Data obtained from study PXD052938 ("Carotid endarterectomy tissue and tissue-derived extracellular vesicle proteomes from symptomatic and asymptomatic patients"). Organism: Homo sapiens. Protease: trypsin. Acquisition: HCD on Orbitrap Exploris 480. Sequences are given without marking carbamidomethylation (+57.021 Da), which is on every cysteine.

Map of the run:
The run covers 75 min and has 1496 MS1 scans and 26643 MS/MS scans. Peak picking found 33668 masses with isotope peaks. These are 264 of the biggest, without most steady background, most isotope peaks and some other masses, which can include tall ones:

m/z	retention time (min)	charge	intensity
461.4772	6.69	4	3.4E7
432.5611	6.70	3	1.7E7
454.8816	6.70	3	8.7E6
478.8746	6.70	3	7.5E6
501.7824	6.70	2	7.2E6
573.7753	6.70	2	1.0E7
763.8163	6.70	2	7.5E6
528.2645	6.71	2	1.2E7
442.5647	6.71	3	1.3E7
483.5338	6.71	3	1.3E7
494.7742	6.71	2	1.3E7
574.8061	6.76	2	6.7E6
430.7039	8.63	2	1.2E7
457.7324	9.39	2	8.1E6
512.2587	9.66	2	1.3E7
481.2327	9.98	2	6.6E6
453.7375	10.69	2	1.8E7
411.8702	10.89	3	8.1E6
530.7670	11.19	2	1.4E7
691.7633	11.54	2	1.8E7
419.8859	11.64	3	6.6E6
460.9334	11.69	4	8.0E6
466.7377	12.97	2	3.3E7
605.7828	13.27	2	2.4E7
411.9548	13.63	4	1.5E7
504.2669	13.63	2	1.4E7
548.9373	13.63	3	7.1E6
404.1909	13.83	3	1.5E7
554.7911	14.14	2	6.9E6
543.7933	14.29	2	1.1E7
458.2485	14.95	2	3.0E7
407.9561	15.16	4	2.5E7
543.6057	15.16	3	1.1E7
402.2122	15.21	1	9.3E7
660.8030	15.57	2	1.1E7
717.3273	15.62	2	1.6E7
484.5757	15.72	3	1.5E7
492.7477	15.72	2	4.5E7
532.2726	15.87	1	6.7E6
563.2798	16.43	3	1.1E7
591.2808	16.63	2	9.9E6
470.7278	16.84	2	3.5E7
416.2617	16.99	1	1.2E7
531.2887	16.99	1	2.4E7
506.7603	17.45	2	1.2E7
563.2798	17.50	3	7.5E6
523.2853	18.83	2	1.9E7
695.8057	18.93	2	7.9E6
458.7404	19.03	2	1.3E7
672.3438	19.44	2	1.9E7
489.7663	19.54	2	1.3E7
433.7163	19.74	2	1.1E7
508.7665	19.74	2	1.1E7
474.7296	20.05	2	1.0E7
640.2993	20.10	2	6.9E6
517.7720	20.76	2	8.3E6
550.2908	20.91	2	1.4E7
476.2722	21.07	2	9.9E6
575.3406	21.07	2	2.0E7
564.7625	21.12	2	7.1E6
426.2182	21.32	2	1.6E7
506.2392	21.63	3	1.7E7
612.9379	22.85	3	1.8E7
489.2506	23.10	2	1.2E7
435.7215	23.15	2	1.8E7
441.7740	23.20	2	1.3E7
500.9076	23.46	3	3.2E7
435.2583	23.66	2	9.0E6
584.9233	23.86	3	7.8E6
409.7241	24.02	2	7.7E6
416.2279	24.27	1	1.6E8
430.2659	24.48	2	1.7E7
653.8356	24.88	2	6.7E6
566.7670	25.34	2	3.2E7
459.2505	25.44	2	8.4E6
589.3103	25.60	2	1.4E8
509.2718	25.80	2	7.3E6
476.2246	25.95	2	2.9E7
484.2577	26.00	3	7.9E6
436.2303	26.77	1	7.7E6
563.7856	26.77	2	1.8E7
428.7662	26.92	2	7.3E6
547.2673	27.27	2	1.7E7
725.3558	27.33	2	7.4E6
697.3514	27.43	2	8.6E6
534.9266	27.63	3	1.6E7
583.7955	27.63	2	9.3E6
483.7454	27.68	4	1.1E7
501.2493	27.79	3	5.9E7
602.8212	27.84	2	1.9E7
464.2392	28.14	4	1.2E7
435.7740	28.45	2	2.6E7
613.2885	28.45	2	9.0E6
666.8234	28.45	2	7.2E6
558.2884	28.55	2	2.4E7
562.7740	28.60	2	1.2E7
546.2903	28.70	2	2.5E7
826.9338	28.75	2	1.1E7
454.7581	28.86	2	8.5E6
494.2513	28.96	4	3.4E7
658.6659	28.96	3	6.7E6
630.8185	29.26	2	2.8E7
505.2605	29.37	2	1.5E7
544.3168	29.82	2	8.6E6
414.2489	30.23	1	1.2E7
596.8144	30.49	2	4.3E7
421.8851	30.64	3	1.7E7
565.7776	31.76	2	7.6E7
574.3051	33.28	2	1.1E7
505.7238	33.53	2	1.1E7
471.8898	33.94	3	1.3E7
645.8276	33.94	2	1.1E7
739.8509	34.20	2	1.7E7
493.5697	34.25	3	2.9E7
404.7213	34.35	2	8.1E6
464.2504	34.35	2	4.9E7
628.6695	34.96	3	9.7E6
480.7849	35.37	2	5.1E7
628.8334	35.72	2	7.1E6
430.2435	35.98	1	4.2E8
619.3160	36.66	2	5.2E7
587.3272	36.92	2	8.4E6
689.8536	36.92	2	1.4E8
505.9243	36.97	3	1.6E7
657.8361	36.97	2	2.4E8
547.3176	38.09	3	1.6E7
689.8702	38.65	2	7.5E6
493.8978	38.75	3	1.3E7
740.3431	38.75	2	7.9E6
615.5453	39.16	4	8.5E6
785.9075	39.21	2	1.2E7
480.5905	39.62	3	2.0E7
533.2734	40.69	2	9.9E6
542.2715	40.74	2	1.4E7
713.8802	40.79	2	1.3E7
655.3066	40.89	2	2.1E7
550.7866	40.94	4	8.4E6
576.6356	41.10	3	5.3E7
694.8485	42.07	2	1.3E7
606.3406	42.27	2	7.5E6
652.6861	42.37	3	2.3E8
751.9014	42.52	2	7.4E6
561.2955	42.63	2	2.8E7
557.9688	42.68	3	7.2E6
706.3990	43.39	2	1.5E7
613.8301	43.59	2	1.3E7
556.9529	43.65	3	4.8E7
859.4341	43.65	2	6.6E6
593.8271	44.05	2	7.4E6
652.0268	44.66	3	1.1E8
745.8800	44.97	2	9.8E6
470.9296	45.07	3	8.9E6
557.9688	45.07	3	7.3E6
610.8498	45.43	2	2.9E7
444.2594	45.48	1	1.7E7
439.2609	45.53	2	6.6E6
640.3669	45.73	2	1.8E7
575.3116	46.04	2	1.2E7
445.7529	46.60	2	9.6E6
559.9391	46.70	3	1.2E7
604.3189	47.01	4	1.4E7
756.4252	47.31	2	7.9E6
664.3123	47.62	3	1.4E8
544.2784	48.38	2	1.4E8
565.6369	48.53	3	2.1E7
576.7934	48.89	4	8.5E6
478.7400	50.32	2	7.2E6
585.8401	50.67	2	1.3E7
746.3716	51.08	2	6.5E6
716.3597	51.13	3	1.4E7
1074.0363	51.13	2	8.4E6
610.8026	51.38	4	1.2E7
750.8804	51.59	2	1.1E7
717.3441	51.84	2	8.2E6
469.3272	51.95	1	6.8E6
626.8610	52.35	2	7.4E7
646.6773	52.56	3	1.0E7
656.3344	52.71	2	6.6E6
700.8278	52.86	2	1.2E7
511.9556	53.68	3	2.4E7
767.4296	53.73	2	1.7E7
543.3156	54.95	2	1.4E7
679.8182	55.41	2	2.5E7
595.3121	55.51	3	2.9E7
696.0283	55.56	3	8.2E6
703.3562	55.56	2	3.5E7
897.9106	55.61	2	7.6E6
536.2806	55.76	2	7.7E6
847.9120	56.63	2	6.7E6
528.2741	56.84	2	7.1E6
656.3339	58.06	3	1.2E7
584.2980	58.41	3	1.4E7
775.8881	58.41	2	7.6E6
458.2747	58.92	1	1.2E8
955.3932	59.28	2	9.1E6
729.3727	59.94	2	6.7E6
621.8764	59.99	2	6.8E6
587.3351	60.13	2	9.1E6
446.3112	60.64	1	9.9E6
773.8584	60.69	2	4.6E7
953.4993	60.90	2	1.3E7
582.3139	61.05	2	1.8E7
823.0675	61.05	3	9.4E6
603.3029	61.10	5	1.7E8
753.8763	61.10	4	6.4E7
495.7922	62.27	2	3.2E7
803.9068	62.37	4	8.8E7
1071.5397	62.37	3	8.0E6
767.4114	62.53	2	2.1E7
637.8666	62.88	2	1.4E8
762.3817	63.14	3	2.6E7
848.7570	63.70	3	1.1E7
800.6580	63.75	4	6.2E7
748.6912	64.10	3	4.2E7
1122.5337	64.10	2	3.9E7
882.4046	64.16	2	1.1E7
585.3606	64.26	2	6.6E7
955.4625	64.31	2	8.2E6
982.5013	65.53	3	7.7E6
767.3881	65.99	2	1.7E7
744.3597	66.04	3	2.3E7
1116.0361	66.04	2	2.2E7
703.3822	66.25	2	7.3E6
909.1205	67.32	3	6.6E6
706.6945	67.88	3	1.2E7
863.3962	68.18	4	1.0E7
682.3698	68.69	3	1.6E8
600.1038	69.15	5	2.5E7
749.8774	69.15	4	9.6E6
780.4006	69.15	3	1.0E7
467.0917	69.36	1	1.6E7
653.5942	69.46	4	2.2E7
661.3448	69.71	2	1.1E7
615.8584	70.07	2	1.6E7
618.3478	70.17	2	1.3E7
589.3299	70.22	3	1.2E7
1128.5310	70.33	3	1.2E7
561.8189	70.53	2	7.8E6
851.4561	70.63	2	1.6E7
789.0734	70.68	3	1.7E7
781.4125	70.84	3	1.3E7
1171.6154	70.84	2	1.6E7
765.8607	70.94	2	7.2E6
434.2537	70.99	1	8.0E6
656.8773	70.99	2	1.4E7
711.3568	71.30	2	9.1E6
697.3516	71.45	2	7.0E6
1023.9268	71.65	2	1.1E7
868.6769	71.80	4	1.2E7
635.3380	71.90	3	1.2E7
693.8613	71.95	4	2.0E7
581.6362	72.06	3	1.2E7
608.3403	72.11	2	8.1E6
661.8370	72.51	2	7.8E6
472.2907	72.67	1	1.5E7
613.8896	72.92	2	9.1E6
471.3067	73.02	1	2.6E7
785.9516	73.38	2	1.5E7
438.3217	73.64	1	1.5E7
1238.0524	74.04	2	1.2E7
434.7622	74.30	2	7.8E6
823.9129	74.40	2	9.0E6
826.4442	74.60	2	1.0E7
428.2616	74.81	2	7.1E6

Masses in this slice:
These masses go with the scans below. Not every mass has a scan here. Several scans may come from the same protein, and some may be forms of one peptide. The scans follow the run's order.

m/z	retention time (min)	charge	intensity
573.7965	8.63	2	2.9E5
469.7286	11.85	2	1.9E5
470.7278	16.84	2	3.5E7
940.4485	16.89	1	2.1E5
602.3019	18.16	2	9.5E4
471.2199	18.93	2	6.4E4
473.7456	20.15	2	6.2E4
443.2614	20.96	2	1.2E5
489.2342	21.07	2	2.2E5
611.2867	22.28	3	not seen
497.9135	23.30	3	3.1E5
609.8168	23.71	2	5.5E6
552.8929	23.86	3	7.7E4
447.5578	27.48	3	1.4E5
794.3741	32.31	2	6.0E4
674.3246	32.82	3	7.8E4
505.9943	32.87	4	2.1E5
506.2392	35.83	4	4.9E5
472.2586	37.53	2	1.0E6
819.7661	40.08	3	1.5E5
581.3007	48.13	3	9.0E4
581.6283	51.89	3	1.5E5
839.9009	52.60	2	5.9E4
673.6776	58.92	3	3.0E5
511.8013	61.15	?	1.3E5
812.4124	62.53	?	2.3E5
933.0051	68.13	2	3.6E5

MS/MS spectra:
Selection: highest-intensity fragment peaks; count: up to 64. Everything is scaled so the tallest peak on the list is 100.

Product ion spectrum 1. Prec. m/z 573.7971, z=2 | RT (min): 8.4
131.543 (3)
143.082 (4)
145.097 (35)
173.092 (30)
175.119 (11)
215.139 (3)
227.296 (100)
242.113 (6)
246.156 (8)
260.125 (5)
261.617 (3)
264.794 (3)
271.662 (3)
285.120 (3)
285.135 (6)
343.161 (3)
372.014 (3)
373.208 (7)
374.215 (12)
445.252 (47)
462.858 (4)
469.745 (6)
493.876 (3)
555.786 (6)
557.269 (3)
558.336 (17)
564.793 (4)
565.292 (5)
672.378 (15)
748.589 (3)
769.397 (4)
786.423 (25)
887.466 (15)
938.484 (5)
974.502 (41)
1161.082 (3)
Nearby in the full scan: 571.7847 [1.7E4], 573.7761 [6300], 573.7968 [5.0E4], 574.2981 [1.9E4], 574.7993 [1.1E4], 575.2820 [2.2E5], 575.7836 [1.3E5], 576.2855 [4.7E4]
Proposed peptide: TASTNNIAQAR, 0.99
Source protein: Guanine nucleotide-binding protein G(I)/G(S)/G(O) subunit gamma-12 (GNG12, Q9UBI6)
Peak assignments:
ion	m/z
a2	145.097
b2	173.092
y1	175.119
b3-H2O	242.113
y2	246.156
b3	260.125
b4-H2O	343.161
y3	374.215
y4	445.252
y5	558.336
precursor-H2O^2	564.793
precursor-H2O^2+i	565.292
y6	672.378
y7-NH3	769.397
y7	786.423
y8	887.466
y9	974.502

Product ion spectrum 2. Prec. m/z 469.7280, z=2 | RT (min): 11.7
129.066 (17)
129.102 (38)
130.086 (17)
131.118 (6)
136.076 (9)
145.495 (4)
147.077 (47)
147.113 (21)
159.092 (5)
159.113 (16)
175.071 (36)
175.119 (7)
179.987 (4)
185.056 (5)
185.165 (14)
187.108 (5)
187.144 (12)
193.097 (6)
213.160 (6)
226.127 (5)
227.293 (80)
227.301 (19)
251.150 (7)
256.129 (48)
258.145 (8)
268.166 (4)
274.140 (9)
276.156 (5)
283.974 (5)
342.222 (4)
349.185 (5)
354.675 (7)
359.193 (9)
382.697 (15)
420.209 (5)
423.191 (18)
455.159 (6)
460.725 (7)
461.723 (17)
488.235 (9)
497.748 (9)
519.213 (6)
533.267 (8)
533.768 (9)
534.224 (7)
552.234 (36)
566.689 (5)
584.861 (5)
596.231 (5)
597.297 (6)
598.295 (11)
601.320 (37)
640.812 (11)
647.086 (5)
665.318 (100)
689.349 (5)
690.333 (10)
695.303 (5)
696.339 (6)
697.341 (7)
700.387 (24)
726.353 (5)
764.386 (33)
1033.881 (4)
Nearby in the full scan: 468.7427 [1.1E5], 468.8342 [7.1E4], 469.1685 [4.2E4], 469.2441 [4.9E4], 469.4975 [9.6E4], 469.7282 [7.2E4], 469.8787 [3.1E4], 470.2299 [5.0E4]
Proposed peptide: SSVLEM(ox)EK, 0.99
Source protein: Protein phosphatase 1 regulatory subunit 12B (PPP1R12B, O60237)
Peak assignments:
ion	m/z
y1-H2O	129.102
y1-NH3	130.086
a2	147.077
y1	147.113
internal-SV-CO	159.113
b2	175.071
internal-VL-CO	185.165
internal-SV	187.108
internal-VL	213.160
b3-H2O	256.129
y2-H2O	258.145
b3	274.140
y2	276.156
y3-CH4SO	359.193
y6^2	382.697
y3	423.191
precursor-H2O^2	460.725
y4-CH4SO	488.235
internal-LEM(ox)E	519.213
y4-H2O	534.224
y4	552.234
y5-CH4SO	601.320
y5	665.318
y6-CH4SO	700.387
y6	764.386

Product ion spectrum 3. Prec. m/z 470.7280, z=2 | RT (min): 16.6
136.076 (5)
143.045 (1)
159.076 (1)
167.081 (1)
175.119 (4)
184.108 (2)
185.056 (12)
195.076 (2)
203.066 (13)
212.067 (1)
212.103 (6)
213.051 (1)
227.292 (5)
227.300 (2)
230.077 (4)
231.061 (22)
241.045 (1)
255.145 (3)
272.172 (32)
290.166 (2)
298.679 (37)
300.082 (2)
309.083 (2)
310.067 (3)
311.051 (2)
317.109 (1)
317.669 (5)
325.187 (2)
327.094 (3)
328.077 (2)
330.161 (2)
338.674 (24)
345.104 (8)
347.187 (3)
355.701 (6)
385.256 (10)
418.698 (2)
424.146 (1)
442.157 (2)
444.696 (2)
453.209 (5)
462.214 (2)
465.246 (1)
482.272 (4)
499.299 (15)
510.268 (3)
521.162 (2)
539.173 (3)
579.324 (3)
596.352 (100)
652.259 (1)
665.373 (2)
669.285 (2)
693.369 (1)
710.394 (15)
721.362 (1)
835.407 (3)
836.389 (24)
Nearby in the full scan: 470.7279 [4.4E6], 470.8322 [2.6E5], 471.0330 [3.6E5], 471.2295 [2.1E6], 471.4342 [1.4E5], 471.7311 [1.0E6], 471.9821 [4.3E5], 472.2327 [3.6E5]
Proposed peptide: DDNPNLPR, 0.99
Source protein: Albumin (ALB, P02768)
Peak assignments:
ion	m/z
y1	175.119
internal-NP-CO	184.108
a2	203.066
internal-NP	212.103
b2-H2O	213.051
internal-DN	230.077
b2	231.061
y2-NH3	255.145
y2	272.172
y5-NH3^2	290.166
y5^2	298.679
a3	317.109
internal-PNL	325.187
b3-H2O	327.094
b3-NH3	328.077
b3	345.104
y6-NH3^2	347.187
y6^2	355.701
y3	385.256
b4-H2O	424.146
b4	442.157
precursor-NH3^2	462.214
y4-NH3	482.272
y4	499.299
b5-NH3	539.173
y5-NH3	579.324
y5	596.352
b6-NH3	652.259
b6	669.285
y6-NH3	693.369
y6	710.394

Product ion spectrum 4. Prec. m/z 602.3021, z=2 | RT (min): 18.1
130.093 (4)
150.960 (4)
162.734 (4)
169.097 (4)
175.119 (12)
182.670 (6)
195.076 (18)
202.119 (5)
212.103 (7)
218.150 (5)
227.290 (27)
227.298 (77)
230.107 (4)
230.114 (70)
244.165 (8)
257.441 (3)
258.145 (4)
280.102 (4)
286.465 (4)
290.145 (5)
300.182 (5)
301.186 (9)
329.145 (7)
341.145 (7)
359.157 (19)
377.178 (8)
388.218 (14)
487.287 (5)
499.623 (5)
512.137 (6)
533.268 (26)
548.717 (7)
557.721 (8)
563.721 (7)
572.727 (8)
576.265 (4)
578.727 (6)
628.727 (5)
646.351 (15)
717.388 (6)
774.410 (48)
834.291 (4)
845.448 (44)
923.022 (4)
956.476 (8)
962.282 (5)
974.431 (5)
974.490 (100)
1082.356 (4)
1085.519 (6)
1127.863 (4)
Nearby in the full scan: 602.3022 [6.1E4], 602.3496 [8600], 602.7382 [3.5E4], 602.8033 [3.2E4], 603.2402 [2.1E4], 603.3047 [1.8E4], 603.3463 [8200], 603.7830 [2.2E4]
Proposed peptide: TQEAGALGVSDR, 0.99
Source protein: Synemin (SYNM, O15061)
Peak assignments:
ion	m/z
y1	175.119
a2	202.119
b2-H2O	212.103
b2	230.114
y2	290.145
internal-QEA	329.145
b3-H2O	341.145
b3	359.157
y3	377.178
y5	533.268
y6	646.351
y7	717.388
y8	774.410
y9	845.448
y10-H2O	956.476
y10	974.490
y11-NH3	1085.519

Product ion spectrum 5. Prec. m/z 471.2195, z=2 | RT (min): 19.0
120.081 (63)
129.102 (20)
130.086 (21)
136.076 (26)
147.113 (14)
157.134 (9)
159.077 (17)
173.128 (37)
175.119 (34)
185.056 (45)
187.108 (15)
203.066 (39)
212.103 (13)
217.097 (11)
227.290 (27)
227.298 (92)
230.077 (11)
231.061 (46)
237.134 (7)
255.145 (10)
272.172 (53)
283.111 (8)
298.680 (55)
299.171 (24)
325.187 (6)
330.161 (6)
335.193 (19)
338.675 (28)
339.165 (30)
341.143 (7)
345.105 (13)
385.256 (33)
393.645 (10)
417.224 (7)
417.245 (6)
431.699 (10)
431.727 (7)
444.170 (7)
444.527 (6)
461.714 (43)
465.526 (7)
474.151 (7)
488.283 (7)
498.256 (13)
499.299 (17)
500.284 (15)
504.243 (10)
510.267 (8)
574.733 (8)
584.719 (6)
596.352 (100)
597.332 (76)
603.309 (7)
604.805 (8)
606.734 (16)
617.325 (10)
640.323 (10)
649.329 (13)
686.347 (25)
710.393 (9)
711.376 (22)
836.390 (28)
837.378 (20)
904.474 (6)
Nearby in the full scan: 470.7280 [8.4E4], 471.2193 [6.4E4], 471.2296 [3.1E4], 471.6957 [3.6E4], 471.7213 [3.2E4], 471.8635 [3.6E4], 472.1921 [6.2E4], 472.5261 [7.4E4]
Against scan 3, this peptide measures about 0.98 Da heavier. The peaks in common include scan 3's b2, b3, y1, y2 and y3. Shifted by that mass, divided by the ion's charge: that scan's y4 to 500.284, y5 to 597.332, y5^2 to 299.171, y6 to 711.376.
Proposed peptide: DDNPN(deam)LPR, 0.80; else DDN(deam)PNLPR, 0.15
The peaks do not settle the modification site.
Source protein: Albumin (ALB, P02768)
Peak assignments for the leading candidate:
ion	m/z
y1	175.119
a2	203.066
b2	231.061
y2-NH3	255.145
y2	272.172
y5^2	299.171
b3	345.105
y3	385.256
y4	500.284
y5	597.332
y6	711.376

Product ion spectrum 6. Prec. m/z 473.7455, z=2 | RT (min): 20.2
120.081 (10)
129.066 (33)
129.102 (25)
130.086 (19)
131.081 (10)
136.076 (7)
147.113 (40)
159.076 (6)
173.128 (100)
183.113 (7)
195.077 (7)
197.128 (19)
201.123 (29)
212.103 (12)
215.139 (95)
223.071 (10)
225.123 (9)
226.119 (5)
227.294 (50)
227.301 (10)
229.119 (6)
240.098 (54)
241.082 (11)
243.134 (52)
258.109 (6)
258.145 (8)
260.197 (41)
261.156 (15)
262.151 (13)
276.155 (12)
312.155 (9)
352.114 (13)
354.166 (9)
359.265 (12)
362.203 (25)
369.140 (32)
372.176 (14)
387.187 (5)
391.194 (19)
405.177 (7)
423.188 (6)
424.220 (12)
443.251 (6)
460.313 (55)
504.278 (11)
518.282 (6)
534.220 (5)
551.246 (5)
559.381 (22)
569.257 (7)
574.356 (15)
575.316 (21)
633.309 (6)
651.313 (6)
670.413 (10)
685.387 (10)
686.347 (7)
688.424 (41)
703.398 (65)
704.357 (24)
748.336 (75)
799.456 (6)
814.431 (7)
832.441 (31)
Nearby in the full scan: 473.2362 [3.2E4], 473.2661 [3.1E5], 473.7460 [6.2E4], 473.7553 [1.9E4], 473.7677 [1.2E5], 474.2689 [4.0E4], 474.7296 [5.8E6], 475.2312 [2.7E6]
Proposed peptide: ELEAIESR, 0.99
Source protein: Filamin A-interacting protein 1-like (FILIP1L, Q4L180)
Peak assignments:
ion	m/z
a2	215.139
b2-H2O	225.123
b2	243.134
y2	262.151
b3-H2O	354.166
b3	372.176
y3	391.194
y4	504.278
y5	575.316
y6-H2O	686.347
y6	704.357
Likely also present: LEEVLTNK, 2+, precursor 473.27. Ions: y1 147.113, y2 261.156, y3 362.203, y5 574.356, y6 703.398, y7 832.441

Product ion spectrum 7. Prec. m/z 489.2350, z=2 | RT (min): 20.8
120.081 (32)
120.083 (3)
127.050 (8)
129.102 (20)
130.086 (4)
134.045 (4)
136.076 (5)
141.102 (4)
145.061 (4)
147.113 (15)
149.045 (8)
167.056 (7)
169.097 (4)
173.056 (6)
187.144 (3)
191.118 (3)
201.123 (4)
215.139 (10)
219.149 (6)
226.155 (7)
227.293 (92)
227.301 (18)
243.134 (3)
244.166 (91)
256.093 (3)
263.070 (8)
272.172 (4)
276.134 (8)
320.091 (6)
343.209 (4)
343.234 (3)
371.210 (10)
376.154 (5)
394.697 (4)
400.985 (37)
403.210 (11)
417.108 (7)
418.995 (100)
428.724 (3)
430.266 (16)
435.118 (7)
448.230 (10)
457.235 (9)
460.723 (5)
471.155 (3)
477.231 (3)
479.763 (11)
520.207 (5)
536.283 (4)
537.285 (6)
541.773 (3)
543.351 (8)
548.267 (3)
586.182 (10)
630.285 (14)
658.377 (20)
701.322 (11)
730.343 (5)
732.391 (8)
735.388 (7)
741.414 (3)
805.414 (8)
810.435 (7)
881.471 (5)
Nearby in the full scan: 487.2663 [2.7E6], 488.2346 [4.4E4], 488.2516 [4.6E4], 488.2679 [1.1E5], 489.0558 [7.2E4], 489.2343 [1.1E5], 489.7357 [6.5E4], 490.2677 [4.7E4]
Proposed peptide: GDM(ox)DISVPK, 0.99
Source protein: Neuroblast differentiation-associated protein AHNAK (AHNAK, Q09666)
Peak assignments:
ion	m/z
y1-H2O	129.102
y1-NH3	130.086
a2	145.061
y1	147.113
b2	173.056
y2-H2O	226.155
y2	244.166
b3-CH4SO	256.093
b3	320.091
y3	343.234
y7-CH4SO^2	371.210
internal-M(ox)DI	376.154
y7-NH3^2	394.697
y7^2	403.210
b4-H2O	417.108
y8-CH4SO^2	428.724
y4	430.266
b4	435.118
precursor-CH4SO^2	457.235
y8^2	460.723
y5	543.351
y6	658.377
y7-CH4SO	741.414
y7	805.414

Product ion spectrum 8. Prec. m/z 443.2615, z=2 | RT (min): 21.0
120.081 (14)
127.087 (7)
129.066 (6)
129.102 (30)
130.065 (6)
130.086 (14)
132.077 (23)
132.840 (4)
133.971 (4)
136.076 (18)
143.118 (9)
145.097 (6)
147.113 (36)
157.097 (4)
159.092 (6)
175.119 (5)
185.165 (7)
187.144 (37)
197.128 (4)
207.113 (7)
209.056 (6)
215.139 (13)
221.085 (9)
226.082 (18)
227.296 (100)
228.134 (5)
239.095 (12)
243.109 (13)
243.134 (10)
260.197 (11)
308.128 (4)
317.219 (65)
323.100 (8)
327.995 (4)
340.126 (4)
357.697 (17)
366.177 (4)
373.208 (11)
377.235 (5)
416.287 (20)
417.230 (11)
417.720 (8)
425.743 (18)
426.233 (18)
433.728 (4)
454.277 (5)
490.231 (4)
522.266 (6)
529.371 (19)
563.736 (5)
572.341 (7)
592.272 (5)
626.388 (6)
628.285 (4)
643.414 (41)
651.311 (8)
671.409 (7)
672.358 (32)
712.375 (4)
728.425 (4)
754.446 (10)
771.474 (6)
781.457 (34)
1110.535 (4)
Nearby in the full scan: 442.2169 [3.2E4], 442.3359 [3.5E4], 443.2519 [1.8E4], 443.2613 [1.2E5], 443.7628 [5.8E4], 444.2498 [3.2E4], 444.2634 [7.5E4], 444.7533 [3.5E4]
Proposed peptide: NQNLVGLK, 0.99
Source protein: Inositol 1,4,5-triphosphate receptor associated 1 (IRAG1, Q9Y6F6)
Peak assignments:
ion	m/z
y1-H2O	129.102
y1-NH3	130.086
y1	147.113
b2-NH3	226.082
b2	243.109
y2	260.197
y3	317.219
b3-NH3	340.126
y4	416.287
y5	529.371
y6-NH3	626.388
y6	643.414
y7-NH3	754.446
y7	771.474

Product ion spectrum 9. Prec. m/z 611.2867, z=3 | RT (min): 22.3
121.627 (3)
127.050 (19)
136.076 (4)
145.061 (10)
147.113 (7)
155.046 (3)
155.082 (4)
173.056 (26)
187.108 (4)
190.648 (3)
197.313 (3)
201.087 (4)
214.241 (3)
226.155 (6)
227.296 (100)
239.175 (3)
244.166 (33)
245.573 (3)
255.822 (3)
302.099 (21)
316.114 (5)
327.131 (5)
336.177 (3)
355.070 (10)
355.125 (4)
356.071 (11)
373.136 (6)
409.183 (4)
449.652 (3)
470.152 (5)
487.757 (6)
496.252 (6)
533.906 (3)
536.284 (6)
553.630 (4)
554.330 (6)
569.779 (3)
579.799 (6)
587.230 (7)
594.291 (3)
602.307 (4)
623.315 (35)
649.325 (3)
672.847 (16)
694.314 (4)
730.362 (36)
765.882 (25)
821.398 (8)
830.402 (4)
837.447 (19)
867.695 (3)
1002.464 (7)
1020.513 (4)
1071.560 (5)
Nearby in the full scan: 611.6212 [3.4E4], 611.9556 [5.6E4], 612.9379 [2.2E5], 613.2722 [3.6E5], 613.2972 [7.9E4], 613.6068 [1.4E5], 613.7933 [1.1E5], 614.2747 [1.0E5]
Proposed peptide: GDEADVSSPHPGEPNVPK, 0.99
Source protein: Inositol 1,4,5-triphosphate receptor associated 1 (IRAG1, Q9Y6F6)
Peak assignments:
ion	m/z
a2	145.061
y1	147.113
b2-H2O	155.046
internal-PG	155.082
b2	173.056
internal-VS	187.108
internal-EA	201.087
y2-H2O	226.155
y2	244.166
b3	302.099
internal-DEA	316.114
b4-H2O	355.125
b4	373.136
internal-SSPH	409.183
b5-H2O	470.152
y9^2	487.757
y10^2	536.284
y5	554.330
y11^2	579.799
b6	587.230
internal-PGEPNV	594.291
y12^2	623.315
y13^2	672.847
y14^2	730.362
y15^2	765.882
y16-H2O^2	821.398
y16^2	830.402
y8	837.447
y10	1071.560

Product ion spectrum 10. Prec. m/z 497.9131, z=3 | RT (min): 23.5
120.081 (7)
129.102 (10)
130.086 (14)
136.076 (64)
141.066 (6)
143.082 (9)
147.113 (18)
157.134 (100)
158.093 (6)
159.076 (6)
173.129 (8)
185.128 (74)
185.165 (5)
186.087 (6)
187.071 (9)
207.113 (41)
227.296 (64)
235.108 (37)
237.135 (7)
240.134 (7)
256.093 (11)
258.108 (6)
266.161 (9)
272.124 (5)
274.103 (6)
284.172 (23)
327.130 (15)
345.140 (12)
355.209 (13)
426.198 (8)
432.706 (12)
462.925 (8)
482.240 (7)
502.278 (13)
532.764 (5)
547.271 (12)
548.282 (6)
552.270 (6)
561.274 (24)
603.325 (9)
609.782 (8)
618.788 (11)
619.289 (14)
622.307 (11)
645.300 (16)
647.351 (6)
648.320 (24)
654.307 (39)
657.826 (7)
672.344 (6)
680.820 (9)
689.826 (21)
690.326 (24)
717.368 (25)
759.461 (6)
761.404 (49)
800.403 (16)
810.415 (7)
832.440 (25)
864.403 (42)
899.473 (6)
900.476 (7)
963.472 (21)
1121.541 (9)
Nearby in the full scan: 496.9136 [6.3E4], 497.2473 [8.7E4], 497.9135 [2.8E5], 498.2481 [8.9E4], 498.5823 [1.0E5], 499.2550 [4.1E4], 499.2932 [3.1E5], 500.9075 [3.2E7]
Proposed peptide: LAADGTVM(ox)NTFAHK, 0.99
Source protein: Heat shock protein beta-7 (HSPB7, Q9UBY9)
Peak assignments:
ion	m/z
immonium F	120.081
y1-H2O	129.102
y1-NH3	130.086
internal-GT-H2O	141.066
internal-AA	143.082
y1	147.113
a2	157.134
internal-GT	159.076
b2	185.128
internal-AD	187.071
internal-DGT-H2O	256.093
internal-AAD	258.108
y2-H2O	266.161
internal-DGT	274.103
y2	284.172
internal-ADGT	345.140
y3	355.209
y7^2	432.706
y8^2	482.240
y4	502.278
y9^2	532.764
y10-H2O^2	552.270
y10^2	561.274
y5	603.325
y11-H2O^2	609.782
y11^2	618.788
y11^2+i	619.289
y12-CH4SO^2	622.307
y12-H2O^2	645.300
y12^2	654.307
y13-CH4SO^2	657.826
y13-H2O^2	680.820
y13^2	689.826
y13^2+i	690.326
y6	717.368
y7-CH4SO	800.403
y7	864.403
y8-CH4SO	899.473
y8-CH4SO+i	900.476
y8	963.472
y10	1121.541

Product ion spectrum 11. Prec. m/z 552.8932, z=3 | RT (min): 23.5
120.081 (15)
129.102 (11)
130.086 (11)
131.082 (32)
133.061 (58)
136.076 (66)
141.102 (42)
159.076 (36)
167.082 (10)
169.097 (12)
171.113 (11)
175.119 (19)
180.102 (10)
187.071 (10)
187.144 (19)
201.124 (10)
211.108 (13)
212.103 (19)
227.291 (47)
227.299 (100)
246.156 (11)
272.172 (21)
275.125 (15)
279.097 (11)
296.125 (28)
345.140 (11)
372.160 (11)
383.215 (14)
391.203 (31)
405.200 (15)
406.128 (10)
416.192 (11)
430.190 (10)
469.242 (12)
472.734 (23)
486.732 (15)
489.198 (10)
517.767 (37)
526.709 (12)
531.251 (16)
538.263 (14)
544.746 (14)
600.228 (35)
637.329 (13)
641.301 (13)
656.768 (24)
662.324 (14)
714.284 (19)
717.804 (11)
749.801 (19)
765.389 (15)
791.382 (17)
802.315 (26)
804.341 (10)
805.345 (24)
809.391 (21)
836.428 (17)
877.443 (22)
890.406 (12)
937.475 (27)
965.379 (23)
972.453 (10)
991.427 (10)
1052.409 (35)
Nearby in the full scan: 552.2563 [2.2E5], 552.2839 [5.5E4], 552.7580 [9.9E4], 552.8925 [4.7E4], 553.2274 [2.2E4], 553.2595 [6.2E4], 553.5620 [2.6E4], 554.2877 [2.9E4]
Proposed peptide: unidentified

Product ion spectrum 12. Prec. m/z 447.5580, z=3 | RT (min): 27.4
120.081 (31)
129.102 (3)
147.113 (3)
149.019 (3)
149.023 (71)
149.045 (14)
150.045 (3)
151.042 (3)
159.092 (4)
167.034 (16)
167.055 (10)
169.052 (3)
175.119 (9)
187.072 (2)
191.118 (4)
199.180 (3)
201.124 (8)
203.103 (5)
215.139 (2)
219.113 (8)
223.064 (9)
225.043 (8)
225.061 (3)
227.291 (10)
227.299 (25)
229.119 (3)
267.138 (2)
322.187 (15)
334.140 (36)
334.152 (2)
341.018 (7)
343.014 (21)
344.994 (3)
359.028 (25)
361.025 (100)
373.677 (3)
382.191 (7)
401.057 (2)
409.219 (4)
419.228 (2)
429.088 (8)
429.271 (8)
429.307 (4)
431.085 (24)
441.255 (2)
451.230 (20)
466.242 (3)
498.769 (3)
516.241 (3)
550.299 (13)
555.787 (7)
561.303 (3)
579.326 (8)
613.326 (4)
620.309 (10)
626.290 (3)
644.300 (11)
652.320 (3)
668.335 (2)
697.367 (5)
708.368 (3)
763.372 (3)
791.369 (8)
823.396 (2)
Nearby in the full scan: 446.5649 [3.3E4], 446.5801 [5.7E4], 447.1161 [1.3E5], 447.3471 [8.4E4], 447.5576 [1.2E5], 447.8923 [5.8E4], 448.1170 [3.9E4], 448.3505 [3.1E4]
Proposed peptide: TEREQFVEFR, 0.99
Source protein: Calumenin (CALU, O43852)
Peak assignments:
ion	m/z
immonium F	120.081
y1	175.119
a2	203.103
y4-NH3^2	267.138
y2	322.187
y3	451.230
b4	516.241
y4	550.299
y8^2	555.787
y9^2	620.309
b5-H2O	626.290
b5	644.300
y5	697.367
a6	763.372
b6	791.369

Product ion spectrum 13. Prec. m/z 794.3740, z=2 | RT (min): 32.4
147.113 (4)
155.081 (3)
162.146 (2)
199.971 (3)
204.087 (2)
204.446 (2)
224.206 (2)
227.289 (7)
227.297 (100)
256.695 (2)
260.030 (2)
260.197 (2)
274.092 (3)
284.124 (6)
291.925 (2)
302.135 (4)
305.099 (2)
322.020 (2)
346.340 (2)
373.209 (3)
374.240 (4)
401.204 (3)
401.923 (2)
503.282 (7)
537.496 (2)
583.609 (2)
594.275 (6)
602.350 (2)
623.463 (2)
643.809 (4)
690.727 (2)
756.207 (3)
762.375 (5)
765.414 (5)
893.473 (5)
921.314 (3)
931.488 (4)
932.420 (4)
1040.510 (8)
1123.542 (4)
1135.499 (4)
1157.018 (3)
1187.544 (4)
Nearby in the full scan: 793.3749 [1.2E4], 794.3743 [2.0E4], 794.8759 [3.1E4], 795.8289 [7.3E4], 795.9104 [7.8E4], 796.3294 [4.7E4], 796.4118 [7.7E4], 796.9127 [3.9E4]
Proposed peptide: ATEVM(ox)M(ox)QYVENLK, 0.99
Source protein: Inositol 1,4,5-triphosphate receptor associated 1 (IRAG1, Q9Y6F6)
Peak assignments:
ion	m/z
y1	147.113
b2-H2O	155.081
y2	260.197
b3-H2O	284.124
b3	302.135
a4	373.209
y3	374.240
b4	401.204
y4	503.282
y9^2	594.275
y5	602.350
y10^2	643.809
precursor-CH4SO^2	762.375
y6	765.414
y7	893.473
y8	1040.510
y9-CH4SO	1123.542
y9	1187.544

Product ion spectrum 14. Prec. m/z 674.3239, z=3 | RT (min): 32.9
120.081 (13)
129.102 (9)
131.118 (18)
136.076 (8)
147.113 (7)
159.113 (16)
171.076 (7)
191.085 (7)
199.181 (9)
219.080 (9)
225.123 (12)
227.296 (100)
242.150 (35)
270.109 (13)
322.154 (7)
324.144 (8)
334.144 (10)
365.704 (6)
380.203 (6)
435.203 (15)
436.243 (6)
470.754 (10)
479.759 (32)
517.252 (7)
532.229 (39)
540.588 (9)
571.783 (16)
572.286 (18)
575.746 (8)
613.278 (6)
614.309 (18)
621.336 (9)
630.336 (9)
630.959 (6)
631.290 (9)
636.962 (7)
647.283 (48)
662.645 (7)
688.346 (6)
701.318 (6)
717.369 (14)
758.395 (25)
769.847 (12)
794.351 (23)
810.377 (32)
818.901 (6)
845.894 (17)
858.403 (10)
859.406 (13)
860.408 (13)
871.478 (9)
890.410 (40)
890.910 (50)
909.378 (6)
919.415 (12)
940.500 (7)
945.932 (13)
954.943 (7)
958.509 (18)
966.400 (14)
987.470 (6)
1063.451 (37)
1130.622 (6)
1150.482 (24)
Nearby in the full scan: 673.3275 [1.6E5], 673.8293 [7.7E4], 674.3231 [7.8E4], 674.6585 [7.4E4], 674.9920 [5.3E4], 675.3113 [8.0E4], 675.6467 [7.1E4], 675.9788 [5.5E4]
Proposed peptide: IQLEHHISPGDFPDCQK, 0.99
Source protein: EH domain-containing protein 2 (EHD2, Q9NZN4)
Peak assignments:
ion	m/z
immonium F	120.081
y1-H2O	129.102
y1	147.113
b2-NH3	225.123
b2	242.150
internal-PGD	270.109
y5^2	324.144
y3	435.203
b7^2	436.243
b8-H2O^2	470.754
b8^2	479.759
internal-LEHH	517.252
y9^2	532.229
y10^2	575.746
b11^2	614.309
b5	621.336
y5	647.283
b6	758.395
y6	794.351
b7	871.478
y15^2	890.410
y15^2+i	890.910
y7	909.378
b8-H2O	940.500
y16-NH3^2	945.932
b8	958.509
y8	966.400
y9	1063.451
y10	1150.482

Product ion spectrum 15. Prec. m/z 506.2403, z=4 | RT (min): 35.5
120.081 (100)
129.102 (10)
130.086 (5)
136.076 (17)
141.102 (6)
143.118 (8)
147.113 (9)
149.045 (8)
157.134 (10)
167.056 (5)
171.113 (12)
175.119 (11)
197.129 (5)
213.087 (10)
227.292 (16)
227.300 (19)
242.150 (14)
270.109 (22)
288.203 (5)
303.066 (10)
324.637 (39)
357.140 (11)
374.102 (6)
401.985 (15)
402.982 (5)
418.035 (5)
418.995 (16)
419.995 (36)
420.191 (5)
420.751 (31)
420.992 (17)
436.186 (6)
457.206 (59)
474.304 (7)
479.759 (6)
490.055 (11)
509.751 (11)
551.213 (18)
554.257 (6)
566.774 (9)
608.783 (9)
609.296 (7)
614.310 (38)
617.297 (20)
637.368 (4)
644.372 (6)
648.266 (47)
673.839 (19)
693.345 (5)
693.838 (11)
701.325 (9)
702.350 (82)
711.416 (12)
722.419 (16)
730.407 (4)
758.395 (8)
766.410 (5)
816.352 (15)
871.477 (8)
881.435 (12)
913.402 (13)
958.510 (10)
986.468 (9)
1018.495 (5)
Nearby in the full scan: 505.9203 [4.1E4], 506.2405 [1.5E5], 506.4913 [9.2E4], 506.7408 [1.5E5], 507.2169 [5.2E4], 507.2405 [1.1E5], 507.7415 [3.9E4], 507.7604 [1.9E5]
Against scan 14, this peptide measures about 0.98 Da heavier. Recurring here: that scan's b2, b6, b7, b8, b8^2, b11^2 and y1. Shifted by that mass, divided by the ion's charge: scan 14's y3 to 436.186, y5 to 648.266, y5^2 to 324.637.
Proposed peptide: IQLEHHISPGDFPDCQ(deam)K, 0.99
Source protein: EH domain-containing protein 2 (EHD2, Q9NZN4)
Peak assignments:
ion	m/z
immonium F	120.081
y1-H2O	129.102
y1-NH3	130.086
y1	147.113
b2	242.150
internal-PGD	270.109
y5^2	324.637
internal-SPGD	357.140
y3	436.186
b8^2	479.759
y4	551.213
b11^2	614.310
y5	648.266
b6	758.395
b7	871.477
b8	958.510

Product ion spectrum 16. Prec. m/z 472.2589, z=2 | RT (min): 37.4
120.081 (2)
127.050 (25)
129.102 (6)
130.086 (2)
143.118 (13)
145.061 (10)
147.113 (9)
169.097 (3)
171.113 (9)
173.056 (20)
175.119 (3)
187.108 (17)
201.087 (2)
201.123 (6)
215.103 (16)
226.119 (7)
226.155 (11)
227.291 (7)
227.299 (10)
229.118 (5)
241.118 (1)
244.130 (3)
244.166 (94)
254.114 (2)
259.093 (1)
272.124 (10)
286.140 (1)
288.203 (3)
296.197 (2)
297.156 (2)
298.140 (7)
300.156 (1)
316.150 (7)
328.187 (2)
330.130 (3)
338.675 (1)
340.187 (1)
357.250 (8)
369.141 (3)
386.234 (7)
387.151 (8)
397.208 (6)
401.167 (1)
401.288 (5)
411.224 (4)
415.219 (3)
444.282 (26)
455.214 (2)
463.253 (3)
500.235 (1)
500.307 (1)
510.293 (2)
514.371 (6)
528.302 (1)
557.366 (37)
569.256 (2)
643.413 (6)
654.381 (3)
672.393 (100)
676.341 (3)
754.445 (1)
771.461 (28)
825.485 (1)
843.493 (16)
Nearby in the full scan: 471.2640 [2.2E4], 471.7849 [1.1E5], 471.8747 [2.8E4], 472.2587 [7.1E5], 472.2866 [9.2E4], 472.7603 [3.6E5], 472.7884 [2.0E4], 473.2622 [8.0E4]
Proposed peptide: GDVDISLPK, 0.99
Source protein: Neuroblast differentiation-associated protein AHNAK (AHNAK, Q09666)
Peak assignments:
ion	m/z
y1-H2O	129.102
y1-NH3	130.086
a2	145.061
y1	147.113
b2	173.056
internal-DV-CO	187.108
internal-IS	201.123
internal-DV	215.103
y2-H2O	226.155
internal-DI	229.118
a3	244.130
y2	244.166
b3-H2O	254.114
b3	272.124
internal-DIS-H2O	298.140
internal-DIS	316.150
y6-NH3^2	328.187
internal-DVD	330.130
y3	357.250
b4-H2O	369.141
y7^2	386.234
b4	387.151
internal-VDIS	415.219
y4	444.282
precursor-H2O^2	463.253
b5	500.235
y5	557.366
b6-H2O	569.256
y6-H2O	654.381
y6	672.393
y7	771.461
Likely also present: VAEELILR, 2+, precursor 471.78. Ions: b2 171.113, y1 175.119, y2 288.203, b3 300.156, y3 401.288, y4 514.371, y5 643.413, y7 843.493

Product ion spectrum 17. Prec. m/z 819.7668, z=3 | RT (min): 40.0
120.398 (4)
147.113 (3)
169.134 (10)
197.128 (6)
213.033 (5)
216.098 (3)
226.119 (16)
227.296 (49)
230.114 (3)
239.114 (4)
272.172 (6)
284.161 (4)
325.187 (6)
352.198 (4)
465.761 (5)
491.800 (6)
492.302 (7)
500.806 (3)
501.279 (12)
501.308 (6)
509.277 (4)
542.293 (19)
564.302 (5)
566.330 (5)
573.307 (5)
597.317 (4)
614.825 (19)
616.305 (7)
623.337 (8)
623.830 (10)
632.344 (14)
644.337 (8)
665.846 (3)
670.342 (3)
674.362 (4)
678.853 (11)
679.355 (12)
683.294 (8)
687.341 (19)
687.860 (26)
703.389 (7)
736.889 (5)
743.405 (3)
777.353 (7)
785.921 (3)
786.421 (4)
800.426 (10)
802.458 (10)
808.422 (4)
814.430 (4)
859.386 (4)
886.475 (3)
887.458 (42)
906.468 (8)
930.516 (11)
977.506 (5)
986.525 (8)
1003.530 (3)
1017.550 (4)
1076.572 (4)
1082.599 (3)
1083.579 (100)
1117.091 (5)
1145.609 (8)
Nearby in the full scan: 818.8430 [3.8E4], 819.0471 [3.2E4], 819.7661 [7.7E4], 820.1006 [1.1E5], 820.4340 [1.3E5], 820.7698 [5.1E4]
Proposed peptide: PQVQLHVQSQTQPVSLANTQPR at M+1, 0.90
Peak assignments:
ion	m/z
b2	226.119
y2	272.172
internal-PVS	284.161
b3	325.187
b6^2	352.198
b8^2	465.761
y4	501.279
b9^2	509.277
b10-H2O^2	564.302
b5	566.330
b10^2	573.307
b11-H2O^2	614.825
b11^2	623.830
b12-H2O^2	678.853
b12-H2O^2+i	679.355
b12^2	687.860
b6	703.389
b14^2	785.921
b14^2+i	786.421
b7	802.458
y8	886.475
b8	930.516
b9	1017.550
y10	1082.599
b10	1145.609

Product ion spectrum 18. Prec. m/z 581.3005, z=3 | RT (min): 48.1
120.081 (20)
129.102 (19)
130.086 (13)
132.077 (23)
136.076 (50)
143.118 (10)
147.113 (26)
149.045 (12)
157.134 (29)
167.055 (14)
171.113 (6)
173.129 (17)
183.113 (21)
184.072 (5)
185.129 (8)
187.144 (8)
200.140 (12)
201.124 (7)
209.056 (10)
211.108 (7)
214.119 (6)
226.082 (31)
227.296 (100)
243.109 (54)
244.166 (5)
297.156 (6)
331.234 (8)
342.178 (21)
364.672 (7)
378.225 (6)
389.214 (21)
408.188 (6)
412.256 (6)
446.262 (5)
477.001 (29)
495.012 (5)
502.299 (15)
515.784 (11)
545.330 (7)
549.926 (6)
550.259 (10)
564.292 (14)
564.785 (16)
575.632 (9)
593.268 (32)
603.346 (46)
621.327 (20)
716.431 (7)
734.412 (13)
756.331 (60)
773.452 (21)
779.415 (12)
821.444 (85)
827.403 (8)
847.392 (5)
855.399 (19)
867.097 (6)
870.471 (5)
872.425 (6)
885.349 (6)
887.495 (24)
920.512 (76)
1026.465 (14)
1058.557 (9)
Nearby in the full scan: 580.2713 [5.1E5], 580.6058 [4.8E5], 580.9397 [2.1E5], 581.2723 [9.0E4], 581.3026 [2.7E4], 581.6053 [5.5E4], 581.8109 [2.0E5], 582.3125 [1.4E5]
Proposed peptide: DRSSFYVNGLTLGGQK, 0.99
Source protein: Profilin-1 (PFN1, P07737)
Peak assignments:
ion	m/z
immonium F	120.081
y1-H2O	129.102
y1-NH3	130.086
immonium Y	136.076
y1	147.113
internal-GGQ	243.109
y8-H2O^2	378.225
y4	389.214
y5	502.299
b5	593.268
y6	603.346
y7	716.431
b6	756.331
y8	773.452
a7	827.403
b7	855.399
y9-NH3	870.471
y9	887.495
b9	1026.465

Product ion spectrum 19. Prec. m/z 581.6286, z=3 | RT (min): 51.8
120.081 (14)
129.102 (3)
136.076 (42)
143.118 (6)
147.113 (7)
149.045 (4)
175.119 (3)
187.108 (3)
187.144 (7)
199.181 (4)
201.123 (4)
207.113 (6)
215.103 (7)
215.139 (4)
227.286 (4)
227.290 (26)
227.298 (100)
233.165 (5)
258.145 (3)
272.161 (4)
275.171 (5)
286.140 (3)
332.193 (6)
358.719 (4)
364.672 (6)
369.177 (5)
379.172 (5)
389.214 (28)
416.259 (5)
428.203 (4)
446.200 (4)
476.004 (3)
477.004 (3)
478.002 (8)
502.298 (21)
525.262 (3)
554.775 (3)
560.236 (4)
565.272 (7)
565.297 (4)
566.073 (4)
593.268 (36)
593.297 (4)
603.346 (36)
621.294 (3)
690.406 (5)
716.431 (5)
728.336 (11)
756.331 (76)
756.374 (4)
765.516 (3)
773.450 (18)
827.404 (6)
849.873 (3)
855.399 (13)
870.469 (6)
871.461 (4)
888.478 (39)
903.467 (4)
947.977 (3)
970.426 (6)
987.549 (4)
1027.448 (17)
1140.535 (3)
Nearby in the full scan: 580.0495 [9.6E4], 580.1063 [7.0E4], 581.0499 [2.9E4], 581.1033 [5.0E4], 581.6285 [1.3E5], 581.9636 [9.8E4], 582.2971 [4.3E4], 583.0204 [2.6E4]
Relative to scan 18, the neutral mass is about 0.98 Da heavier. The peaks in common include that scan's b6, b7, y1, y4, y5, y6, y7 and y8. Moved by the same mass: that scan's b9 to 1027.448, y9 to 888.478.
Proposed peptide: DRSSFYVN(deam)GLTLGGQK, 0.99
Source protein: Profilin-1 (PFN1, P07737)
Peak assignments:
ion	m/z
immonium F	120.081
y1-H2O	129.102
immonium Y	136.076
y1	147.113
internal-VN(deam)-CO	187.108
internal-LT-CO	187.144
internal-VN(deam)	215.103
internal-LT	215.139
y2-NH3	258.145
internal-GLT	272.161
y2	275.171
internal-N(deam)GL	286.140
y3	332.193
y7^2	358.719
y4	389.214
b7^2	428.203
b4	446.200
y5	502.298
a5	565.272
b5	593.268
y6	603.346
b11^2	621.294
y7	716.431
a6	728.336
b6	756.331
y8	773.450
a7	827.404
b7	855.399
y9-H2O	870.469
y9	888.478
b8	970.426
y10	987.549
b9	1027.448
b10	1140.535

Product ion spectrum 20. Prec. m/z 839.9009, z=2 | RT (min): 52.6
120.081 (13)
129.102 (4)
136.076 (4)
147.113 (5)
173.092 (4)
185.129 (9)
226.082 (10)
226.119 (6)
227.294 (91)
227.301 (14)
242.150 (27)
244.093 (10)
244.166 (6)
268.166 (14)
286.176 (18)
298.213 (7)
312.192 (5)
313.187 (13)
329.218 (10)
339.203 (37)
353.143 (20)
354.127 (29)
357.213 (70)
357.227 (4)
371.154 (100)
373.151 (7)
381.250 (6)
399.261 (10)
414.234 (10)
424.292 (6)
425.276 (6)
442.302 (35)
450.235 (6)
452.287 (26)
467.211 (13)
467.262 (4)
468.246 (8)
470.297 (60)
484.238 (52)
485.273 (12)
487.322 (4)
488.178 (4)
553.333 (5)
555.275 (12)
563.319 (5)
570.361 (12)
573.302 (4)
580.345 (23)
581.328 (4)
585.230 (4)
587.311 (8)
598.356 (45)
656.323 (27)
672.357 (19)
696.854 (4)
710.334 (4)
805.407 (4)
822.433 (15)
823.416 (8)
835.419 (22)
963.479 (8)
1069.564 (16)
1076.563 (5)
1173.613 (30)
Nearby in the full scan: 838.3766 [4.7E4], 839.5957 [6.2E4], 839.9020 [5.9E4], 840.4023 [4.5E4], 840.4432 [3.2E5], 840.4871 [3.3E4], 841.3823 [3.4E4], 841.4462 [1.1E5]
Proposed peptide: ENFDPLQYPETTPK, 0.90
Source protein: Inositol 1,4,5-triphosphate receptor associated 1 (IRAG1, Q9Y6F6)
Peak assignments:
ion	m/z
immonium F	120.081
y1-H2O	129.102
immonium Y	136.076
y1	147.113
b2-H2O	226.082
b2	244.093
y2	244.166
b3-H2O	373.151
b4-H2O	488.178
b5-H2O	585.230
y10^2	587.311
y6	672.357
y7	835.419
y8	963.479
y9	1076.563
y10	1173.613

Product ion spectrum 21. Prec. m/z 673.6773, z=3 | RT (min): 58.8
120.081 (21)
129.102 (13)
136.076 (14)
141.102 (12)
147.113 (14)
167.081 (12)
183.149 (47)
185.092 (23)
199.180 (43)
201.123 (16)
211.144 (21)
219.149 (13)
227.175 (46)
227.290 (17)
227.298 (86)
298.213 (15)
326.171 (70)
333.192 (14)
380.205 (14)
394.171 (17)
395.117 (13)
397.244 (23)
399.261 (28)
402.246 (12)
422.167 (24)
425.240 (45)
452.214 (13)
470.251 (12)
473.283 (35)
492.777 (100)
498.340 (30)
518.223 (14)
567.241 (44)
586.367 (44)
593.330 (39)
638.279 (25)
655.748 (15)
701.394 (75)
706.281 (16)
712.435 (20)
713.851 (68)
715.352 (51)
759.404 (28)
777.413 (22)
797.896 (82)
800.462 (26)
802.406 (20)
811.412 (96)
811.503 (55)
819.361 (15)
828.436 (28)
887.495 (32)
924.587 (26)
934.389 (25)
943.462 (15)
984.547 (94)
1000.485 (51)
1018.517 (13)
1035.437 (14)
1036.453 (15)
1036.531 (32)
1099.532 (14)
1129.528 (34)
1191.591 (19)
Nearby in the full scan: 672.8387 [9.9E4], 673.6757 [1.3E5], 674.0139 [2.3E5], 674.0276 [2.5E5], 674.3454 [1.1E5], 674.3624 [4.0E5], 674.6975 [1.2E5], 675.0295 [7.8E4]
Proposed peptide: PLDVPAPSLEGDLGSTHWK, 0.99
Source protein: Synemin (SYNM, O15061)
Peak assignments:
ion	m/z
y1-H2O	129.102
y1	147.113
a2	183.149
b2	211.144
b3	326.171
y2	333.192
a4	397.244
b4	425.240
y3	470.251
b6	593.330
y13^2	713.851
y6	715.352
b8-H2O	759.404
b8	777.413
y15^2	797.896
y7-NH3	811.412
y7	828.436
y8	943.462
y9	1000.485
y10	1129.528
b12	1191.591

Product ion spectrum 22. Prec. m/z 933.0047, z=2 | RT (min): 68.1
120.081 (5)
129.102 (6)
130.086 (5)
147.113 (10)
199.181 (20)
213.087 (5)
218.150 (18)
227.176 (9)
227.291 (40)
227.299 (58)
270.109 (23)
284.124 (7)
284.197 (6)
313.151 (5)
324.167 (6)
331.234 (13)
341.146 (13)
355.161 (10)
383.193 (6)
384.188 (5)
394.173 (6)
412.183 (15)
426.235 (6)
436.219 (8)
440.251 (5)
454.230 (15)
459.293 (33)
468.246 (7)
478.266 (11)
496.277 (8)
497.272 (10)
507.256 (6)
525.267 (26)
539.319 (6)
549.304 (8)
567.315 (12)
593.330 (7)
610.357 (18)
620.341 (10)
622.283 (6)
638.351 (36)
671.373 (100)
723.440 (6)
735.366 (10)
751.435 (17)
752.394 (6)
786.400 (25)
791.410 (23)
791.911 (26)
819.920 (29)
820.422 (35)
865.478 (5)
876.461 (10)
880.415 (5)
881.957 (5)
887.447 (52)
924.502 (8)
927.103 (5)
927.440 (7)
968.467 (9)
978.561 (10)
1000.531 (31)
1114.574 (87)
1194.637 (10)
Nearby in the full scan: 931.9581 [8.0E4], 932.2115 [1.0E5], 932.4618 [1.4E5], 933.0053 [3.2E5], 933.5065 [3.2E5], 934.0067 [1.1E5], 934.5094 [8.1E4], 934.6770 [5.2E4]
Proposed peptide: LLGPDAAINLTDPDGALAK, 0.99
Source protein: Dynactin subunit 2 (DCTN2, Q13561)
Peak assignments:
ion	m/z
y1-H2O	129.102
y1-NH3	130.086
y1	147.113
a2	199.181
internal-PD	213.087
y2	218.150
b2	227.176
internal-GPD	270.109
internal-PDA	284.124
b3	284.197
y3	331.234
internal-GPDA	341.146
internal-PDAA	355.161
internal-LGPD	383.193
internal-PDGAL	454.230
y5	459.293
internal-PDAAI	468.246
b5-H2O	478.266
b5	496.277
internal-PDGALA	525.267
a6	539.319
b6-H2O	549.304
b6	567.315
a7	610.357
b7-H2O	620.341
b7	638.351
y7	671.373
a8	723.440
b8	751.435
y8	786.400
y16^2	791.410
y16^2+i	791.911
y17^2	819.920
y17^2+i	820.422
b9	865.478
y18^2	876.461
y9	887.447
b10	978.561
y10	1000.531
y11	1114.574
b12	1194.637

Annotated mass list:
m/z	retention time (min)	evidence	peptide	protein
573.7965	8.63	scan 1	TASTNNIAQAR	GNG12
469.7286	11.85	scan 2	SSVLEM(ox)EK	PPP1R12B
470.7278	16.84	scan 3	DDNPNLPR	ALB
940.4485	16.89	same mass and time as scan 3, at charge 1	DDNPNLPR	ALB
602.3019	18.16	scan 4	TQEAGALGVSDR	SYNM
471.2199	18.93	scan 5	DDNPN(deam)LPR (site uncertain)	ALB
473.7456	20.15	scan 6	ELEAIESR	FILIP1L
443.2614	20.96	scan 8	NQNLVGLK	IRAG1
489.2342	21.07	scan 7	GDM(ox)DISVPK	AHNAK
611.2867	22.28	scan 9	GDEADVSSPHPGEPNVPK	IRAG1
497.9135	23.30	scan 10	LAADGTVM(ox)NTFAHK	HSPB7
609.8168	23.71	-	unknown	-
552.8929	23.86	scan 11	unknown	-
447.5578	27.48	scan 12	TEREQFVEFR	CALU
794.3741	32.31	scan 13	ATEVM(ox)M(ox)QYVENLK	IRAG1
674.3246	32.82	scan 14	IQLEHHISPGDFPDCQK	EHD2
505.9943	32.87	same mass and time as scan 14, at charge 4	IQLEHHISPGDFPDCQK	EHD2
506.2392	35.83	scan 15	IQLEHHISPGDFPDCQ(deam)K	EHD2
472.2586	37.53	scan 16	GDVDISLPK	AHNAK
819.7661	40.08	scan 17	PQVQLHVQSQTQPVSLANTQPR at M+1	-
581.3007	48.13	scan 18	DRSSFYVNGLTLGGQK	PFN1
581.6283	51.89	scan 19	DRSSFYVN(deam)GLTLGGQK	PFN1
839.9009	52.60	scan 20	ENFDPLQYPETTPK	IRAG1
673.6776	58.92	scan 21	PLDVPAPSLEGDLGSTHWK	SYNM
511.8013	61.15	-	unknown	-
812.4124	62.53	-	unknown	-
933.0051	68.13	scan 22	LLGPDAAINLTDPDGALAK	DCTN2

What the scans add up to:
- Scans 4 and 21: 2 peptides of Synemin (SYNM, O15061). These scans cover residues 890-908 and 1476-1487 of its 1565 residues.
- Scans 7 and 16: 2 peptides of Neuroblast differentiation-associated protein AHNAK (AHNAK, Q09666). These scans cover residues 2979-2987 and 4535-4543 of its 5890 residues.
- Scans 8, 9, 13 and 20: 4 peptides of Inositol 1,4,5-triphosphate receptor associated 1 (IRAG1, Q9Y6F6). These scans cover residues 229-246, 283-296, 455-462 and 624-636 of its 904 residues.